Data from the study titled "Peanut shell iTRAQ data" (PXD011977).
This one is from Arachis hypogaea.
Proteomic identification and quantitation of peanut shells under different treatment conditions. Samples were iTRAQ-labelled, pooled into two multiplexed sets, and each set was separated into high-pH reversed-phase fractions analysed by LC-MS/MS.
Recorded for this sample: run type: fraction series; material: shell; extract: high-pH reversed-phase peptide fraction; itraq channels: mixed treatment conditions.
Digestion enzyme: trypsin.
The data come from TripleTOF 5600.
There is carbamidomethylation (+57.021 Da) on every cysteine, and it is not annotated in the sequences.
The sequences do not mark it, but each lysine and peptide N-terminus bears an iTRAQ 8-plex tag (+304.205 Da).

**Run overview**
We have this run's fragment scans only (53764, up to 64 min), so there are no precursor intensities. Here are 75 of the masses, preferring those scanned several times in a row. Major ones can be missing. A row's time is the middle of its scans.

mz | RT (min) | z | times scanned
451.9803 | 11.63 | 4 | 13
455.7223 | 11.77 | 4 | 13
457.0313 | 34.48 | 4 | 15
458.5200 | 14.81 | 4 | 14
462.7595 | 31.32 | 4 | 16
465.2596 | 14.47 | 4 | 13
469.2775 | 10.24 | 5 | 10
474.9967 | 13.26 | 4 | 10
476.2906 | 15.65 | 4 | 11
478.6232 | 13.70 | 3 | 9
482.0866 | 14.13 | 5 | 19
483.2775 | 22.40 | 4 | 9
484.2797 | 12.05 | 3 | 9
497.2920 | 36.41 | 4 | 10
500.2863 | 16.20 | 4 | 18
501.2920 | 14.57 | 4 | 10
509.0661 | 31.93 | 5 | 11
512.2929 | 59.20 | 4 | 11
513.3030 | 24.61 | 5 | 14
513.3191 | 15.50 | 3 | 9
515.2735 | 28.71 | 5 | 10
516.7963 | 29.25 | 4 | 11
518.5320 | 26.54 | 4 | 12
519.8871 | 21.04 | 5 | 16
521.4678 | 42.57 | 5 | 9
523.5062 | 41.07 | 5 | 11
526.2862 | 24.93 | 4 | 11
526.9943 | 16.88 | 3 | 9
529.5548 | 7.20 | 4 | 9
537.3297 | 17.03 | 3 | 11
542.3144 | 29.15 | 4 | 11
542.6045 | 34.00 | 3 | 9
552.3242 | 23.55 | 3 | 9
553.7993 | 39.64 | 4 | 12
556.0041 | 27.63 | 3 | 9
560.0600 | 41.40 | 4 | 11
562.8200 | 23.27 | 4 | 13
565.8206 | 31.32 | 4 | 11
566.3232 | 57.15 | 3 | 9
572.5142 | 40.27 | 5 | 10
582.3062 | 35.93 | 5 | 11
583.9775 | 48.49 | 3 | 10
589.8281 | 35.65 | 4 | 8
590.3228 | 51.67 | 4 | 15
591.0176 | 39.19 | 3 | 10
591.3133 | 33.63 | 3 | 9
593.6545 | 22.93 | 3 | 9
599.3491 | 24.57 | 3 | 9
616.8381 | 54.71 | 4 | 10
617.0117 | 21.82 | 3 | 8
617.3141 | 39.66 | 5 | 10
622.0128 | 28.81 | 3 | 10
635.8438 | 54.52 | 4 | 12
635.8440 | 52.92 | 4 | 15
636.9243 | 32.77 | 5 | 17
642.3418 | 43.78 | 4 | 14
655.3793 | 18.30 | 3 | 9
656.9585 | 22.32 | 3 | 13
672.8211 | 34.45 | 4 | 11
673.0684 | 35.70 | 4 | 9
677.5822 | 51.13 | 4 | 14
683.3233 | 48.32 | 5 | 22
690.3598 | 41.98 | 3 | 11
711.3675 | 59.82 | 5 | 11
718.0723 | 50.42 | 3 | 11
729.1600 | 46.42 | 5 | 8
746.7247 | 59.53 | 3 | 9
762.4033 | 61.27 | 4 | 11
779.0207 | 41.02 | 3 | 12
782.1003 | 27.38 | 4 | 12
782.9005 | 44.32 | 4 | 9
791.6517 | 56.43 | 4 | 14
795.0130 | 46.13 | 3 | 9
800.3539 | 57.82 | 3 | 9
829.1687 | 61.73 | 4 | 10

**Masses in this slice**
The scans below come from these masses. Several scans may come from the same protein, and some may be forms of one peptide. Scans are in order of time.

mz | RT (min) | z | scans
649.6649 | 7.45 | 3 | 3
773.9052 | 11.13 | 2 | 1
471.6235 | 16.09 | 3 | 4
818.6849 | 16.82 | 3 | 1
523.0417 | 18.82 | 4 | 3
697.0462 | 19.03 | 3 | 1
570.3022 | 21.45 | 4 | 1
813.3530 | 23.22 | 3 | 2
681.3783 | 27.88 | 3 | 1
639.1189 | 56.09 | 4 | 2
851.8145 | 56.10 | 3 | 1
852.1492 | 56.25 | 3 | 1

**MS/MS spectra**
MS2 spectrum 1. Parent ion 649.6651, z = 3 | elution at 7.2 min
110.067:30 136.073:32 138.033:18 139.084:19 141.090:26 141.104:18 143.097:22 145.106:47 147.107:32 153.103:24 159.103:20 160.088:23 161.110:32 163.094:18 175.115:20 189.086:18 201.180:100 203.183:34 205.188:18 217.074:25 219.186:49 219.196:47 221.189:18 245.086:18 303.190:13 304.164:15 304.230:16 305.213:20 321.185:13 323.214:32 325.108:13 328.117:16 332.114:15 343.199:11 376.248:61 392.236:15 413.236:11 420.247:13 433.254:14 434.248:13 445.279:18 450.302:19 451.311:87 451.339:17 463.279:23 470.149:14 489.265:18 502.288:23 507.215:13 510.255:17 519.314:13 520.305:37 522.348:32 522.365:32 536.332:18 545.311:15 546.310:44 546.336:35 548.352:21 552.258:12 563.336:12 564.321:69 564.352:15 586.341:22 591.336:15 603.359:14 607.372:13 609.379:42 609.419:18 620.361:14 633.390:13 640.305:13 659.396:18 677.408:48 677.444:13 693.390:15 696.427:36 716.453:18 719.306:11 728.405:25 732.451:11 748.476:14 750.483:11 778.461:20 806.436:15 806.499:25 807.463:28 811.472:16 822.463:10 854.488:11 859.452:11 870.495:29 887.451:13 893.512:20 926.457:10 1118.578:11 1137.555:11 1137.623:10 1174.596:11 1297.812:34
Possible peptides:
1. ASTLESEDNSSAK: confident, 99%
Source protein: Uncharacterized protein (Ahy_A01g000485, A0A445EKM8)
Fragment ions: 451.311 [y1 +K] | 522.348 [y2 +A] | 609.379 [y3 +S] | 696.427 [y4 +S] | 376.248 [b1 +A] | 463.279 [b2 +S] | 564.321 [b3 +T] | 677.408 [b4 +L] | 806.436 [b5 +E] | 1137.555 [b8 +SED] | 445.279 [b2-18] | 546.310 [b3-18] | 659.396 [b4-18] | 536.332 [a3] | 305.213 [whole tag]

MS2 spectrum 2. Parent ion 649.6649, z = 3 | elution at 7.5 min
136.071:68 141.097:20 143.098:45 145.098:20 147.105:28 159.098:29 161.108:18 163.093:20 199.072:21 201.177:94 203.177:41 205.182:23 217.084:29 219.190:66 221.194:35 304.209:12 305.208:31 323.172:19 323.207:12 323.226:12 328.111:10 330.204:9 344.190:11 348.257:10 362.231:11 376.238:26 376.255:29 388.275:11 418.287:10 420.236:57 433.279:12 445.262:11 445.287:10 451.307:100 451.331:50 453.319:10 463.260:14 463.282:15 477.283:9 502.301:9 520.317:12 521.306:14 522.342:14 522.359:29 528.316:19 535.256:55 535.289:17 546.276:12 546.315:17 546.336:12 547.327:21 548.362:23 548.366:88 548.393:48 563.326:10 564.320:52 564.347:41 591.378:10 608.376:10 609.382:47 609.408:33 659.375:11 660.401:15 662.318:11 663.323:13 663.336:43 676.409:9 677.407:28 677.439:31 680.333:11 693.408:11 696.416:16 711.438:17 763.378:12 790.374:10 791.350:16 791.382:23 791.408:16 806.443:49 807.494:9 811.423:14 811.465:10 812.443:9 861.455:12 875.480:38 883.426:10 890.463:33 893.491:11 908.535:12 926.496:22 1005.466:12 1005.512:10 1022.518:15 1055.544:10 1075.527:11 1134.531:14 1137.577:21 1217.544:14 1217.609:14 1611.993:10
The same precursor as scan 1 and at about the same time. Recurring here: scan 1's b2, b3, b4, b5, b8, y2, y3 and y4.
Possible peptides:
1. ASTLESEDNSSAK: confident, 99%
Source protein: Uncharacterized protein (Ahy_A01g000485, A0A445EKM8)
Fragment ions: 522.359 [y2 +AK] | 609.382 [y3 +S] | 696.416 [y4 +S] | 376.255 [b1 +A] | 463.282 [b2 +S] | 564.320 [b3 +T] | 677.407 [b4 +L] | 806.443 [b5 +E] | 893.491 [b6 +S] | 1022.518 [b7 +E] | 1137.577 [b8 +D] | 591.378 [y3-18] | 546.315 [b3-18] | 875.480 [b6-18] | 348.257 [a1]

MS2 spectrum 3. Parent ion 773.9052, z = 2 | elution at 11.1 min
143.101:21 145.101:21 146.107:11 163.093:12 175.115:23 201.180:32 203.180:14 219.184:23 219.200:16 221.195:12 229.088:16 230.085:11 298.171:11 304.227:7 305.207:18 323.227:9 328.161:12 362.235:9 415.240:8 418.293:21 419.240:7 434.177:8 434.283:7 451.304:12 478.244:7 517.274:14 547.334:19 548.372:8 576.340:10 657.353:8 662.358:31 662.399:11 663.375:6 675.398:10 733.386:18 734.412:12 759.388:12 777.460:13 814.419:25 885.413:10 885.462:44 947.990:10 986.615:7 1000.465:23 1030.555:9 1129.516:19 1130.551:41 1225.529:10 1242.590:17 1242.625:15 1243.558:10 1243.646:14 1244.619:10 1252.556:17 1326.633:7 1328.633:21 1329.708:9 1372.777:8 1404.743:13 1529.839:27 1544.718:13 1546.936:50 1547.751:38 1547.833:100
Possible peptides:
1. IEDAPAEVQDR: tentative, 50%
2. other: tentative, 50%
Source protein: K Homology domain-containing protein (Ahy_A10g050864, A0A445BAQ4), if the peptide is right
Fragment ions: 517.274 [y4] | 814.419 [y7 +PAE] | 1000.465 [y9 +DA] | 1129.516 [y10 +E] | 418.293 [b1 +I] | 547.334 [b2 +E] | 662.358 [b3 +D] | 1030.555 [b7]

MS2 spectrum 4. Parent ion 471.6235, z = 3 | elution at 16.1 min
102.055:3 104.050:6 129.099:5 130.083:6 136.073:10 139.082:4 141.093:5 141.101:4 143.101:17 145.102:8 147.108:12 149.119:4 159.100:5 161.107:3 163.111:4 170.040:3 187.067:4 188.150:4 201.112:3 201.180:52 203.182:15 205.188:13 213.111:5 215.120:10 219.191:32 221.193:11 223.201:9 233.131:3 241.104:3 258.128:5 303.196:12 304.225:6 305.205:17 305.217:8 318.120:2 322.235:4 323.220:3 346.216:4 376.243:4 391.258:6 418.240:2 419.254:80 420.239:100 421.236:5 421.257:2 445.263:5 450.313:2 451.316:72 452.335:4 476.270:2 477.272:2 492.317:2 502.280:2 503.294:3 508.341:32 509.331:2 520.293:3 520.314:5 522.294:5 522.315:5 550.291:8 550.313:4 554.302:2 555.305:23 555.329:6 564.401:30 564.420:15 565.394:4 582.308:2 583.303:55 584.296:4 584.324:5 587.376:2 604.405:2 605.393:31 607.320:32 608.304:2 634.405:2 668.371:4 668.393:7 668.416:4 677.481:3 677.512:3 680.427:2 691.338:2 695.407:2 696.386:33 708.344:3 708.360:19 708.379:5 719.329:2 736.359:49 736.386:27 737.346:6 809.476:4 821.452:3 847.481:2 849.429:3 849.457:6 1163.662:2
Possible peptides:
1. NMGEILK: confident, 98%
Source protein: Perchloric acid soluble translation inhibitor protein (Ahy_A07g031297, B4UWE2)
Fragment ions: 451.316 [y1 +K] | 564.401 [y2 +L] | 677.481 [y3 +I] | 419.254 [b1 +N] | 550.291 [b2 +M] | 607.320 [b3 +G] | 736.359 [b4 +E] | 849.457 [b5 +I] | 719.329 [b4-17] | 391.258 [a1] | 522.294 [a2] | 708.360 [a4] | 102.055 [imm E] | 104.050 [imm M]

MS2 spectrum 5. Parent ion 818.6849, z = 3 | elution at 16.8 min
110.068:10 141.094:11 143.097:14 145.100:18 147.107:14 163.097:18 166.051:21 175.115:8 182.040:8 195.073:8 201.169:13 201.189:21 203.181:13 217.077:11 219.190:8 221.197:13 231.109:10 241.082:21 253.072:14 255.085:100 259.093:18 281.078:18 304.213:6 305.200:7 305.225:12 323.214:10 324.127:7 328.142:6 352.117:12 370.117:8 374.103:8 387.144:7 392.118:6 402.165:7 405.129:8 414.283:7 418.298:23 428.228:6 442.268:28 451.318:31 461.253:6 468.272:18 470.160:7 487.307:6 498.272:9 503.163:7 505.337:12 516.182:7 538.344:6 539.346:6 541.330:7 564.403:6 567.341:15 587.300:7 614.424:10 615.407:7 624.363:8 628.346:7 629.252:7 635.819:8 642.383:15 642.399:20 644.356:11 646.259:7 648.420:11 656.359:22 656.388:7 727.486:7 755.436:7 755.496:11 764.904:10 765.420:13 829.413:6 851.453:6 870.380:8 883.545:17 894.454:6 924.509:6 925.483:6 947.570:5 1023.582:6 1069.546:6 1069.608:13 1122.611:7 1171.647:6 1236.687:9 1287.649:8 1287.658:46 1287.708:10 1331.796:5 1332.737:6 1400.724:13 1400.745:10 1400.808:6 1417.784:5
Possible peptides:
1. LSHLQSSDDIQEEEEEDM[+15.9949]: confident, 99%
Source protein: Uncharacterized protein (Ahy_A01g000485, A0A445EKM8)
Fragment ions: 166.051 [y1 +M[+15.9949]] | 281.078 [y2 +D] | 418.298 [b1 +L] | 505.337 [b2 +S] | 642.383 [b3 +H] | 883.545 [b5 +LQ] | 442.268 [b5^2] | 1287.649 [b9] | 1400.724 [b10 +I] | 764.904 [b11^2 +Q] | 829.413 [b12^2 +E] | 392.118 [y3-18] | 635.819 [b9-17^2]

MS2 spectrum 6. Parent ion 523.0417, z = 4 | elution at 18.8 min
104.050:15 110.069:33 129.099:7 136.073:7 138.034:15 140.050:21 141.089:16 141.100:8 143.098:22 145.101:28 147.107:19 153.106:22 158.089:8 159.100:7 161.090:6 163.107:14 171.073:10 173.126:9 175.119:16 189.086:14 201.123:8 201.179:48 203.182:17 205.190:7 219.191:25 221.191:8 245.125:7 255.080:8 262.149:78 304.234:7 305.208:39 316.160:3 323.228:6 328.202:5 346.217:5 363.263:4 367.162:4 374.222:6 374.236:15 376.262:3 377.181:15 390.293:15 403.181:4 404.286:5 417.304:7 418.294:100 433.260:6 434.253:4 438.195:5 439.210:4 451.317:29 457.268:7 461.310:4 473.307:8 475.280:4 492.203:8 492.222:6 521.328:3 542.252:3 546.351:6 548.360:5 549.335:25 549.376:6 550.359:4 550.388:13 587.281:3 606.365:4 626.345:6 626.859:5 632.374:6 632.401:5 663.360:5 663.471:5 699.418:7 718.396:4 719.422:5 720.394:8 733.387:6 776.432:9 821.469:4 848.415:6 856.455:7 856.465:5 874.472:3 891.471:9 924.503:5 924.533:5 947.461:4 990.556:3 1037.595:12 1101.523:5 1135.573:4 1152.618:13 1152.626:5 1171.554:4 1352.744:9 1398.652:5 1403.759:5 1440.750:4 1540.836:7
Possible peptides:
1. IMTSTVDIKDDSR: confident, 99%
Source protein: DNA/RNA-binding protein Alba-like domain-containing protein (Ahy_A07g037378, A0A445CIK1)
Fragment ions: 175.119 [y1 +R] | 262.149 [y2 +S] | 377.181 [y3 +D] | 492.203 [y4 +D] | 924.503 [y5 +K] | 1037.595 [y6 +I] | 1152.618 [y7 +D] | 626.345 [y8^2 +V] | 1352.744 [y9 +T] | 720.394 [y10^2 +S] | 1540.836 [y11 +T] | 418.294 [b1 +I] | 549.335 [b2 +M] | 158.089 [y1-17] | 245.125 [y2-17] | 1135.573 [y7-17] | 632.374 [b3-18] | 403.181 [int STVD] | 663.360 [int KDD] | 104.050 [imm M]

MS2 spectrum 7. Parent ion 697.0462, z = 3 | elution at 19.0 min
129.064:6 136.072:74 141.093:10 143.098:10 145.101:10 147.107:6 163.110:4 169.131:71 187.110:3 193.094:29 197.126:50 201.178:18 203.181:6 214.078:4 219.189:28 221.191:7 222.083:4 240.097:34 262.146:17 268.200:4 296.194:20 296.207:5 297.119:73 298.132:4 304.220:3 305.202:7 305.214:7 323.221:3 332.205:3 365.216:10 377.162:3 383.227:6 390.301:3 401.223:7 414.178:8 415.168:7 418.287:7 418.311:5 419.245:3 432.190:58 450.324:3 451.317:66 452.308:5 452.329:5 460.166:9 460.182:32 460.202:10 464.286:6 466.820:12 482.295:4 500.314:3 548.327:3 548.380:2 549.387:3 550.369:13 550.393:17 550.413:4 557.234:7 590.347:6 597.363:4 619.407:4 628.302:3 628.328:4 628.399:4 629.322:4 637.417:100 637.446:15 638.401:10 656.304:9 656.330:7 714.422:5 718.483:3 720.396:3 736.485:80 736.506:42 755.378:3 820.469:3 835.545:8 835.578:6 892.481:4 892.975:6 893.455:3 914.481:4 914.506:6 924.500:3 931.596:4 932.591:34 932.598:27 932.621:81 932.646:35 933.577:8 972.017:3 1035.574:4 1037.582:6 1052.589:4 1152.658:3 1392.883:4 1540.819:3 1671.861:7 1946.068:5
The same neutral mass as scan 6, in a different charge state and at about the same time. The peaks in common include scan 6's y2, y5, y6, y10^2 and y11.
Possible peptides:
1. IMTSTVDIKDDSR: fairly confident, 90%
Source protein: DNA/RNA-binding protein Alba-like domain-containing protein (Ahy_A07g037378, A0A445CIK1)
Fragment ions: 262.146 [y2 +SR] | 924.500 [y5 +KDD] | 1037.582 [y6 +I] | 720.396 [y10^2] | 1540.819 [y11 +T] | 1671.861 [y12 +M] | 914.506 [b11^2] | 820.469 [b5-18] | 390.301 [a1] | 305.214 [whole tag]

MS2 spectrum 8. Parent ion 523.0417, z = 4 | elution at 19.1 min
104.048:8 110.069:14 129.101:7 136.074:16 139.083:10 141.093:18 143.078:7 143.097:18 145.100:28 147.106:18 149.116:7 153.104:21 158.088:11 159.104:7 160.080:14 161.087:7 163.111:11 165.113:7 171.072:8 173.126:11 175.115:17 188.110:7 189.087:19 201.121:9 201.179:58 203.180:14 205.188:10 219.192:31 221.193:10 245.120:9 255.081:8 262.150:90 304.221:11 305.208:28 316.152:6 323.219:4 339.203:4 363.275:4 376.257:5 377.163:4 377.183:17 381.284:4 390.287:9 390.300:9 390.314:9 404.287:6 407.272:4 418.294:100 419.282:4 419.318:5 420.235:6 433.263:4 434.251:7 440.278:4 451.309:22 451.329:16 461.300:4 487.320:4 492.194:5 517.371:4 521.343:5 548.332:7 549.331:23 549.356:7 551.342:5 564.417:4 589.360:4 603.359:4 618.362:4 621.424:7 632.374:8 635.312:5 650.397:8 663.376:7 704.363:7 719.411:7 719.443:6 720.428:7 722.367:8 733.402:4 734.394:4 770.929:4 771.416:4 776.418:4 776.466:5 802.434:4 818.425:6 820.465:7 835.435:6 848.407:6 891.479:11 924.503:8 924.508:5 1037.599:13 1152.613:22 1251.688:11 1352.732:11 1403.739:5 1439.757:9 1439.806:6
Same precursor as scan 6 and at about the same time. Shared peaks include scan 6's b1, b2, y2, y3, y5, y6, y7 and y9.
Possible peptides:
1. IMTSTVDIKDDSR: confident, 99%
Source protein: DNA/RNA-binding protein Alba-like domain-containing protein (Ahy_A07g037378, A0A445CIK1)
Fragment ions: 262.150 [y2 +SR] | 377.183 [y3 +D] | 924.503 [y5 +KD] | 1037.599 [y6 +I] | 1152.613 [y7 +D] | 1251.688 [y8 +V] | 1352.732 [y9 +T] | 1439.757 [y10 +S] | 418.294 [b1 +I] | 549.331 [b2 +M] | 650.397 [b3 +T] | 632.374 [b3-18] | 719.411 [b4-18] | 820.465 [b5-18] | 390.300 [a1] | 521.343 [a2] | 316.152 [int TVD]

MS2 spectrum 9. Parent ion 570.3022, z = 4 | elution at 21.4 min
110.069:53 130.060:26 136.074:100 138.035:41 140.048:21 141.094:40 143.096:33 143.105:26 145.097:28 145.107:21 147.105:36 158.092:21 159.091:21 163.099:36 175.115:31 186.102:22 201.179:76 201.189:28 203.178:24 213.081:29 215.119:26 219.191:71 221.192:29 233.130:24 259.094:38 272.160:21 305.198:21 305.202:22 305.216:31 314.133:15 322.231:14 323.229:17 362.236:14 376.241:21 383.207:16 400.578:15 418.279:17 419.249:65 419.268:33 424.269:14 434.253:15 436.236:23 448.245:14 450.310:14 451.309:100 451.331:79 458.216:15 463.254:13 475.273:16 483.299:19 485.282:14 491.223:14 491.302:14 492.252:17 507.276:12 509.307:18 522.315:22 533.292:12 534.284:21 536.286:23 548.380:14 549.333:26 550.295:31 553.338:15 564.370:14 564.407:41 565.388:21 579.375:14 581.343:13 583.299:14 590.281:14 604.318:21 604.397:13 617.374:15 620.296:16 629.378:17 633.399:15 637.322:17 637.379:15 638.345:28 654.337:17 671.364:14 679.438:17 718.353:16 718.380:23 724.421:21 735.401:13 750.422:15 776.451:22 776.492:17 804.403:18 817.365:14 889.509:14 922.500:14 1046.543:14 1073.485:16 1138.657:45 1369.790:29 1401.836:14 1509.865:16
Possible peptides:
1. NMSYDSANLTTPDIK: fairly confident, 85%
2. other: doubtful, 15%
Source protein: DNA topoisomerase 6 subunit A (TOP6A, A0A444XYN0)
Fragment ions: 564.407 [y2 +IK] | 679.438 [y3 +D] | 776.492 [y4 +P] | 419.249 [b1 +N] | 550.295 [b2 +M] | 637.322 [b3 +S] | 1073.485 [b7] | 620.296 [b3-17] | 136.074 [imm Y]

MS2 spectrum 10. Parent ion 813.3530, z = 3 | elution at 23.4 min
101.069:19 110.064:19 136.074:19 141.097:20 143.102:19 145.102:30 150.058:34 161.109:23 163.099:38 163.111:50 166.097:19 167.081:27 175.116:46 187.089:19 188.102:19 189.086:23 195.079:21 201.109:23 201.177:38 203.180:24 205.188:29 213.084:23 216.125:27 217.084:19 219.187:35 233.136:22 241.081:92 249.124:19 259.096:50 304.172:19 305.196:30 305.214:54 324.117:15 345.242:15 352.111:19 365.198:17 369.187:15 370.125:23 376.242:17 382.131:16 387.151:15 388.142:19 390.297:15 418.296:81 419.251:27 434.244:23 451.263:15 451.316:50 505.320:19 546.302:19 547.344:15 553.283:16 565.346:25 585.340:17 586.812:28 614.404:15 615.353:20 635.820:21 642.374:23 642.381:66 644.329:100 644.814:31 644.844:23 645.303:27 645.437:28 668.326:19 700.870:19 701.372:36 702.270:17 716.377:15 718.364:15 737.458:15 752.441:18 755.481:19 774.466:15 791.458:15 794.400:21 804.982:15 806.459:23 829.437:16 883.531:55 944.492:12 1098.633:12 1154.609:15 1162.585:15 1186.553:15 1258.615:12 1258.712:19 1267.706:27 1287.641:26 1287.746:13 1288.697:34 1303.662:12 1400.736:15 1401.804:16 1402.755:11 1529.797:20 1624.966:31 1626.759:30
Against scan 5, the neutral mass is about 16.00 Da lighter. Recurring here: that scan's b1, b3, b5, b9 and b10. Moved by the same mass: scan 5's y1 to 150.058.
Possible peptides:
1. LSHLQSSDDIQEEEEEDM: confident, 99%
Source protein: Uncharacterized protein (Ahy_A01g000485, A0A445EKM8)
Fragment ions: 150.058 [y1 +M] | 418.296 [b1 +L] | 505.320 [b2 +S] | 642.381 [b3 +H] | 755.481 [b4 +L] | 883.531 [b5 +Q] | 586.812 [b8^2 +SSD] | 1287.641 [b9 +D] | 644.329 [b9^2] | 1400.736 [b10 +I] | 700.870 [b10^2] | 737.458 [b4-18] | 1154.609 [b8-18] | 635.820 [b9-17^2] | 390.297 [a1] | 614.404 [a3] | 387.151 [int QEE] | 305.214 [whole tag]

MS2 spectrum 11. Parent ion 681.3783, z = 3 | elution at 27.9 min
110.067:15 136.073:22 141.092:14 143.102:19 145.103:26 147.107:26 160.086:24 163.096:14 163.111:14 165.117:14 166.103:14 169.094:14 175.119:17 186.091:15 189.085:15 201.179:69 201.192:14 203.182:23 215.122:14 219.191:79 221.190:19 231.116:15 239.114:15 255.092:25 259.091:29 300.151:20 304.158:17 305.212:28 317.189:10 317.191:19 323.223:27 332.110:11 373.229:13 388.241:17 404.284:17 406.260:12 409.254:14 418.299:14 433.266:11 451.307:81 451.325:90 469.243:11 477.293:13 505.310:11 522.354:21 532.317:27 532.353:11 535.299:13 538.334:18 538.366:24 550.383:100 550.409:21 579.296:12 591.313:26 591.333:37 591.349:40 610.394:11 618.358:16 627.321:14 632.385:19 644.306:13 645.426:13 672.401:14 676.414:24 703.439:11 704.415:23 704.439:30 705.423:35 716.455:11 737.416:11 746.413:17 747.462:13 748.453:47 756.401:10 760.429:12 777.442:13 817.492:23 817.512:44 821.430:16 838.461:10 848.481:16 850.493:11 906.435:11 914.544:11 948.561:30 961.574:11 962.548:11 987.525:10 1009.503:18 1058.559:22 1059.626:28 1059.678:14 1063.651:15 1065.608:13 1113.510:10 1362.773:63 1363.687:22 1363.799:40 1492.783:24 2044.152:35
Possible peptides:
1. TANLLMDTDNVVK: confident, 99%
Source protein: non-specific serine/threonine protein kinase (Ahy_B05g073845, A0A444YXI5)
Fragment ions: 451.325 [y1 +K] | 550.383 [y2 +V] | 406.260 [b1 +T] | 477.293 [b2 +A] | 591.333 [b3 +N] | 704.415 [b4 +L] | 817.512 [b5 +L] | 948.561 [b6 +M] | 1492.783 [b11] | 961.574 [y6-18] | 962.548 [y6-17] | 305.212 [whole tag]

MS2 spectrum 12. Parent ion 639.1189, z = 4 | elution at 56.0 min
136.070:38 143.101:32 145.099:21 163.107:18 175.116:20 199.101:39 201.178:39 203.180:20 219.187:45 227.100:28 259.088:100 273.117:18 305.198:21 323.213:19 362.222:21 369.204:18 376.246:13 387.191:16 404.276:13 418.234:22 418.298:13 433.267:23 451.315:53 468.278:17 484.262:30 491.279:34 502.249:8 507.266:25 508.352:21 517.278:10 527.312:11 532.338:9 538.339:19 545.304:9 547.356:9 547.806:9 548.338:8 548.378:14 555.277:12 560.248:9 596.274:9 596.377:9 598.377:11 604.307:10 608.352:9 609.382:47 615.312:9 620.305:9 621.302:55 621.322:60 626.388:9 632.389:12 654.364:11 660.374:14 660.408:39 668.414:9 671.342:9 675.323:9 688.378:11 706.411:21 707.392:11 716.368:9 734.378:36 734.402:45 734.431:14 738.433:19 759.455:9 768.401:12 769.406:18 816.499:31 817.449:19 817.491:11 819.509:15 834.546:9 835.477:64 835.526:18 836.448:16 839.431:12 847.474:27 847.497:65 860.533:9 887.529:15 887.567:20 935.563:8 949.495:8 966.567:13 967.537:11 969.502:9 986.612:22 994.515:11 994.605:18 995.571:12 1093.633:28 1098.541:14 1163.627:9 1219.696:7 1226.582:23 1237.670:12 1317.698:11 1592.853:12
Possible peptides:
1. SN[+0.9840]NLLFVSGVLGLVPETGK: fairly confident, 85%
2. SNN[+0.9840]LLFVSGVLGLVPETGK: doubtful, 10%
The peaks do not settle the modification site.
Source protein: Perchloric acid soluble translation inhibitor protein (Ahy_A07g031297, B4UWE2)
Fragment ions, assuming the first: 451.315 [y1 +K] | 609.382 [y3 +TG] | 305.198 [y3^2] | 738.433 [y4 +E] | 835.477 [y5 +P] | 507.266 [b2 +SN[+0.9840]] | 621.322 [b3 +N] | 734.402 [b4 +L] | 847.474 [b5 +L] | 1093.633 [b7 +FV] | 1237.670 [b9 +SG] | 1163.627 [b8-17]

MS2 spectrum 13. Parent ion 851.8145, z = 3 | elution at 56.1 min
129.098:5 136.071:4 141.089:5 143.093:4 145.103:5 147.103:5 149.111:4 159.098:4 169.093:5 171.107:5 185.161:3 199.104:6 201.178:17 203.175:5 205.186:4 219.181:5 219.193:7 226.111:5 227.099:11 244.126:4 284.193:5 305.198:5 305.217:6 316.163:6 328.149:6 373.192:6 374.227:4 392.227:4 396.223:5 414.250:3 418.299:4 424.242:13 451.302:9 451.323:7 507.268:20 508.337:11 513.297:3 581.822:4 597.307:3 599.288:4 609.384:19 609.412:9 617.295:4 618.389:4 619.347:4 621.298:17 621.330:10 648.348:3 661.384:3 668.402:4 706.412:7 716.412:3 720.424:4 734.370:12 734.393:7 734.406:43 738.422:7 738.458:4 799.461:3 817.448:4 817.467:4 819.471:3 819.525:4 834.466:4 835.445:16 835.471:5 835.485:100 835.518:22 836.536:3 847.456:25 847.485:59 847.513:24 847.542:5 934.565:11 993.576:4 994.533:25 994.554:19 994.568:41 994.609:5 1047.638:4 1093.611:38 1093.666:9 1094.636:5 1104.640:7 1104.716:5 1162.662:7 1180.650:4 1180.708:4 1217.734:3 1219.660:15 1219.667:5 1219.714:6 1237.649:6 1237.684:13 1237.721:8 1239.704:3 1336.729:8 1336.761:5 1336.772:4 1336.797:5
Same neutral mass as scan 12, in a different charge state and at about the same time. Recurring here: scan 12's b5, b7, b9, y1, y3, y3^2, y4 and y5.
Possible peptides:
1. SN[+0.9840]NLLFVSGVLGLVPETGK: fairly confident, 95%
Source protein: Perchloric acid soluble translation inhibitor protein (Ahy_A07g031297, B4UWE2)
Fragment ions: 451.323 [y1 +K] | 508.337 [y2 +G] | 609.384 [y3 +T] | 305.198 [y3^2] | 738.422 [y4 +E] | 835.485 [y5 +P] | 934.565 [y6 +V] | 1047.638 [y7 +L] | 1104.640 [y8 +G] | 1217.734 [y9 +L] | 507.268 [b2 +SN[+0.9840]] | 734.393 [b4 +NL] | 847.485 [b5 +L] | 994.554 [b6 +F] | 1093.611 [b7 +V] | 1180.650 [b8 +S] | 1237.684 [b9 +G] | 1336.729 [b10 +V] | 720.424 [y4-18] | 817.467 [y5-18] | 1162.662 [b8-18] | 1219.660 [b9-18] | 328.149 [int PET]

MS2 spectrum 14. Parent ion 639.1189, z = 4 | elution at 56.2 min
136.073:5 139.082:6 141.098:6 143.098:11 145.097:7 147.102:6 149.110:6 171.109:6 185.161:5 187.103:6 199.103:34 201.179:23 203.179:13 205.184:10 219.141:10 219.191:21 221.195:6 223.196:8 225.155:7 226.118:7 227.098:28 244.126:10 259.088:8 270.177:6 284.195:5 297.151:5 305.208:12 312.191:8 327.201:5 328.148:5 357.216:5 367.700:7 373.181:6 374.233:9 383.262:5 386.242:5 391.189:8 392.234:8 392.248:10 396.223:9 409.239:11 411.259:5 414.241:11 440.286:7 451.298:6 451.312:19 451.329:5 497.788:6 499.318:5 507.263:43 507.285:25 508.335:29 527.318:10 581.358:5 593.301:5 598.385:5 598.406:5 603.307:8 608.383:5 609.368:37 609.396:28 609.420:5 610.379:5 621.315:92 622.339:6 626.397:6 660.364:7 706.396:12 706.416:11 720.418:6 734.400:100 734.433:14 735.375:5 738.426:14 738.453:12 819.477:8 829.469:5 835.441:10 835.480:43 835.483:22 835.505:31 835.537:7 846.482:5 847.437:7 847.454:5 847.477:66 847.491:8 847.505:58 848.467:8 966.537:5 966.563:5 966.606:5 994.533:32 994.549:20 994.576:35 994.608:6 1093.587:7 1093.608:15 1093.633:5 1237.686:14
The same precursor as scan 12 and at about the same time. Recurring here: that scan's b3, b4, b5, b9, y1, y3, y4 and y5.
Possible peptides:
1. SN[+0.9840]NLLFVSGVLGLVPETGK: leaning, 80%
2. SNN[+0.9840]LLFVSGVLGLVPETGK: doubtful, 15%
The peaks do not settle the modification site.
Source protein: Perchloric acid soluble translation inhibitor protein (Ahy_A07g031297, B4UWE2)
Fragment ions, assuming the first: 451.312 [y1 +K] | 508.335 [y2 +G] | 609.396 [y3 +T] | 738.426 [y4 +E] | 835.483 [y5 +P] | 609.368 [y9^2] | 392.248 [b1 +S] | 507.263 [b2 +N[+0.9840]] | 621.315 [b3 +N] | 734.400 [b4 +L] | 847.477 [b5 +L] | 994.549 [b6 +F] | 1093.608 [b7 +V] | 1237.686 [b9 +SG] | 720.418 [y4-18] | 409.239 [y5-18^2] | 603.307 [b3-18] | 829.469 [b5-18] | 226.118 [int VSG-18] | 244.126 [int VSG] | 284.195 [int LGL] | 327.201 [int GVLG] | 328.148 [int PET] | 383.262 [int VLGL]

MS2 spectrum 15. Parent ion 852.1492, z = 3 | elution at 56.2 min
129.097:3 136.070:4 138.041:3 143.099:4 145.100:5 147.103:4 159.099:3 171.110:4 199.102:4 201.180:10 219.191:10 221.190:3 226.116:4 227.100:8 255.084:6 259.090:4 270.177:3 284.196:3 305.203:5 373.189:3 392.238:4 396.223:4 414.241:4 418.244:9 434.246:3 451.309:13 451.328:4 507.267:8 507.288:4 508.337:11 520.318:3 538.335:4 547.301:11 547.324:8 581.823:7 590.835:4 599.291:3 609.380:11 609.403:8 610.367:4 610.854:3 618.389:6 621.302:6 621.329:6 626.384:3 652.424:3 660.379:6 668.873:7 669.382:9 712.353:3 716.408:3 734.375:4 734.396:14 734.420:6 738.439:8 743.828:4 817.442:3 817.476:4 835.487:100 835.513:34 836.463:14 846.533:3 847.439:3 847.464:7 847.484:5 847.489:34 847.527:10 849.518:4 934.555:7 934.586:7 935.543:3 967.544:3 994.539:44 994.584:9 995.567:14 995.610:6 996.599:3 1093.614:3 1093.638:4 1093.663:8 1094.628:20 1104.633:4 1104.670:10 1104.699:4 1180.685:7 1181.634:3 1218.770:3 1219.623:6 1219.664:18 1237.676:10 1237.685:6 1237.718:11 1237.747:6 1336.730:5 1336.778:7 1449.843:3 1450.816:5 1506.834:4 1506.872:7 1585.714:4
Possible peptides:
1. SN[+0.9840]NLLFVSGVLGLVPETGK at M+1: leaning, 80%
2. SNN[+0.9840]LLFVSGVLGLVPETGK at M+1: doubtful, 10%
Source protein: Perchloric acid soluble translation inhibitor protein (Ahy_A07g031297, B4UWE2)
Fragment ions, assuming the first: 508.337 [y2 +GK] | 609.380 [y3 +T] | 305.203 [y3^2] | 738.439 [y4 +E] | 835.487 [y5 +P] | 418.244 [y5^2] | 934.555 [y6 +V] | 1104.670 [y8 +GL] | 392.238 [b1 +S] | 507.267 [b2 +N[+0.9840]] | 621.302 [b3 +N] | 734.396 [b4 +L] | 847.484 [b5 +L] | 994.539 [b6 +F] | 1093.614 [b7 +V] | 1237.676 [b9 +SG] | 1336.730 [b10 +V] | 1449.843 [b11 +L] | 1506.834 [b12 +G] | 817.476 [y5-18] | 1219.664 [b9-18] | 284.196 [int LGL]

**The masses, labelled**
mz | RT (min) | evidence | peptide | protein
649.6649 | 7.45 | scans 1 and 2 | ASTLESEDNSSAK | Uncharacterized protein (A0A445EKM8)
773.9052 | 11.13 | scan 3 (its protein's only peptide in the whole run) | IEDAPAEVQDR (uncertain) | K Homology domain-containing protein (A0A445BAQ4), if the peptide is right (rests on one peptide)
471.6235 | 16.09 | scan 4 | NMGEILK | Perchloric acid soluble translation inhibitor protein (B4UWE2)
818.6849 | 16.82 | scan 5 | LSHLQSSDDIQEEEEEDM[+15.9949] | Uncharacterized protein (A0A445EKM8)
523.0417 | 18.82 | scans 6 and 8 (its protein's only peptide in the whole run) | IMTSTVDIKDDSR | DNA/RNA-binding protein Alba-like domain-containing protein (A0A445CIK1) (rests on one peptide)
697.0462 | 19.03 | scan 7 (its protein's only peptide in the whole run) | IMTSTVDIKDDSR | DNA/RNA-binding protein Alba-like domain-containing protein (A0A445CIK1) (rests on one peptide)
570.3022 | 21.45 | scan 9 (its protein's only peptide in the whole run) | NMSYDSANLTTPDIK | TOP6A (rests on one peptide)
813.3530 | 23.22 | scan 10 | LSHLQSSDDIQEEEEEDM | Uncharacterized protein (A0A445EKM8)
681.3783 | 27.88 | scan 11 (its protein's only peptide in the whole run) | TANLLMDTDNVVK | non-specific serine/threonine protein kinase (A0A444YXI5) (rests on one peptide)
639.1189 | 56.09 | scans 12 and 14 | SN[+0.9840]NLLFVSGVLGLVPETGK (site uncertain) | Perchloric acid soluble translation inhibitor protein (B4UWE2)
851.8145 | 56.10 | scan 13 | SN[+0.9840]NLLFVSGVLGLVPETGK | Perchloric acid soluble translation inhibitor protein (B4UWE2)
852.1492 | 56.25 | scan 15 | SN[+0.9840]NLLFVSGVLGLVPETGK at M+1 (uncertain) | Perchloric acid soluble translation inhibitor protein (B4UWE2)

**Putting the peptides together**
- Scans 1, 2, 5 and 10: 2 peptides of Uncharacterized protein (Ahy_A01g000485, A0A445EKM8). These scans cover residues 197-209 and 260-277 of its 277 residues.
- Scans 4, 12, 13, 14 and 15: 2 peptides of Perchloric acid soluble translation inhibitor protein (Ahy_A07g031297, B4UWE2). These scans cover residues 87-105 and 121-127 of its 189 residues.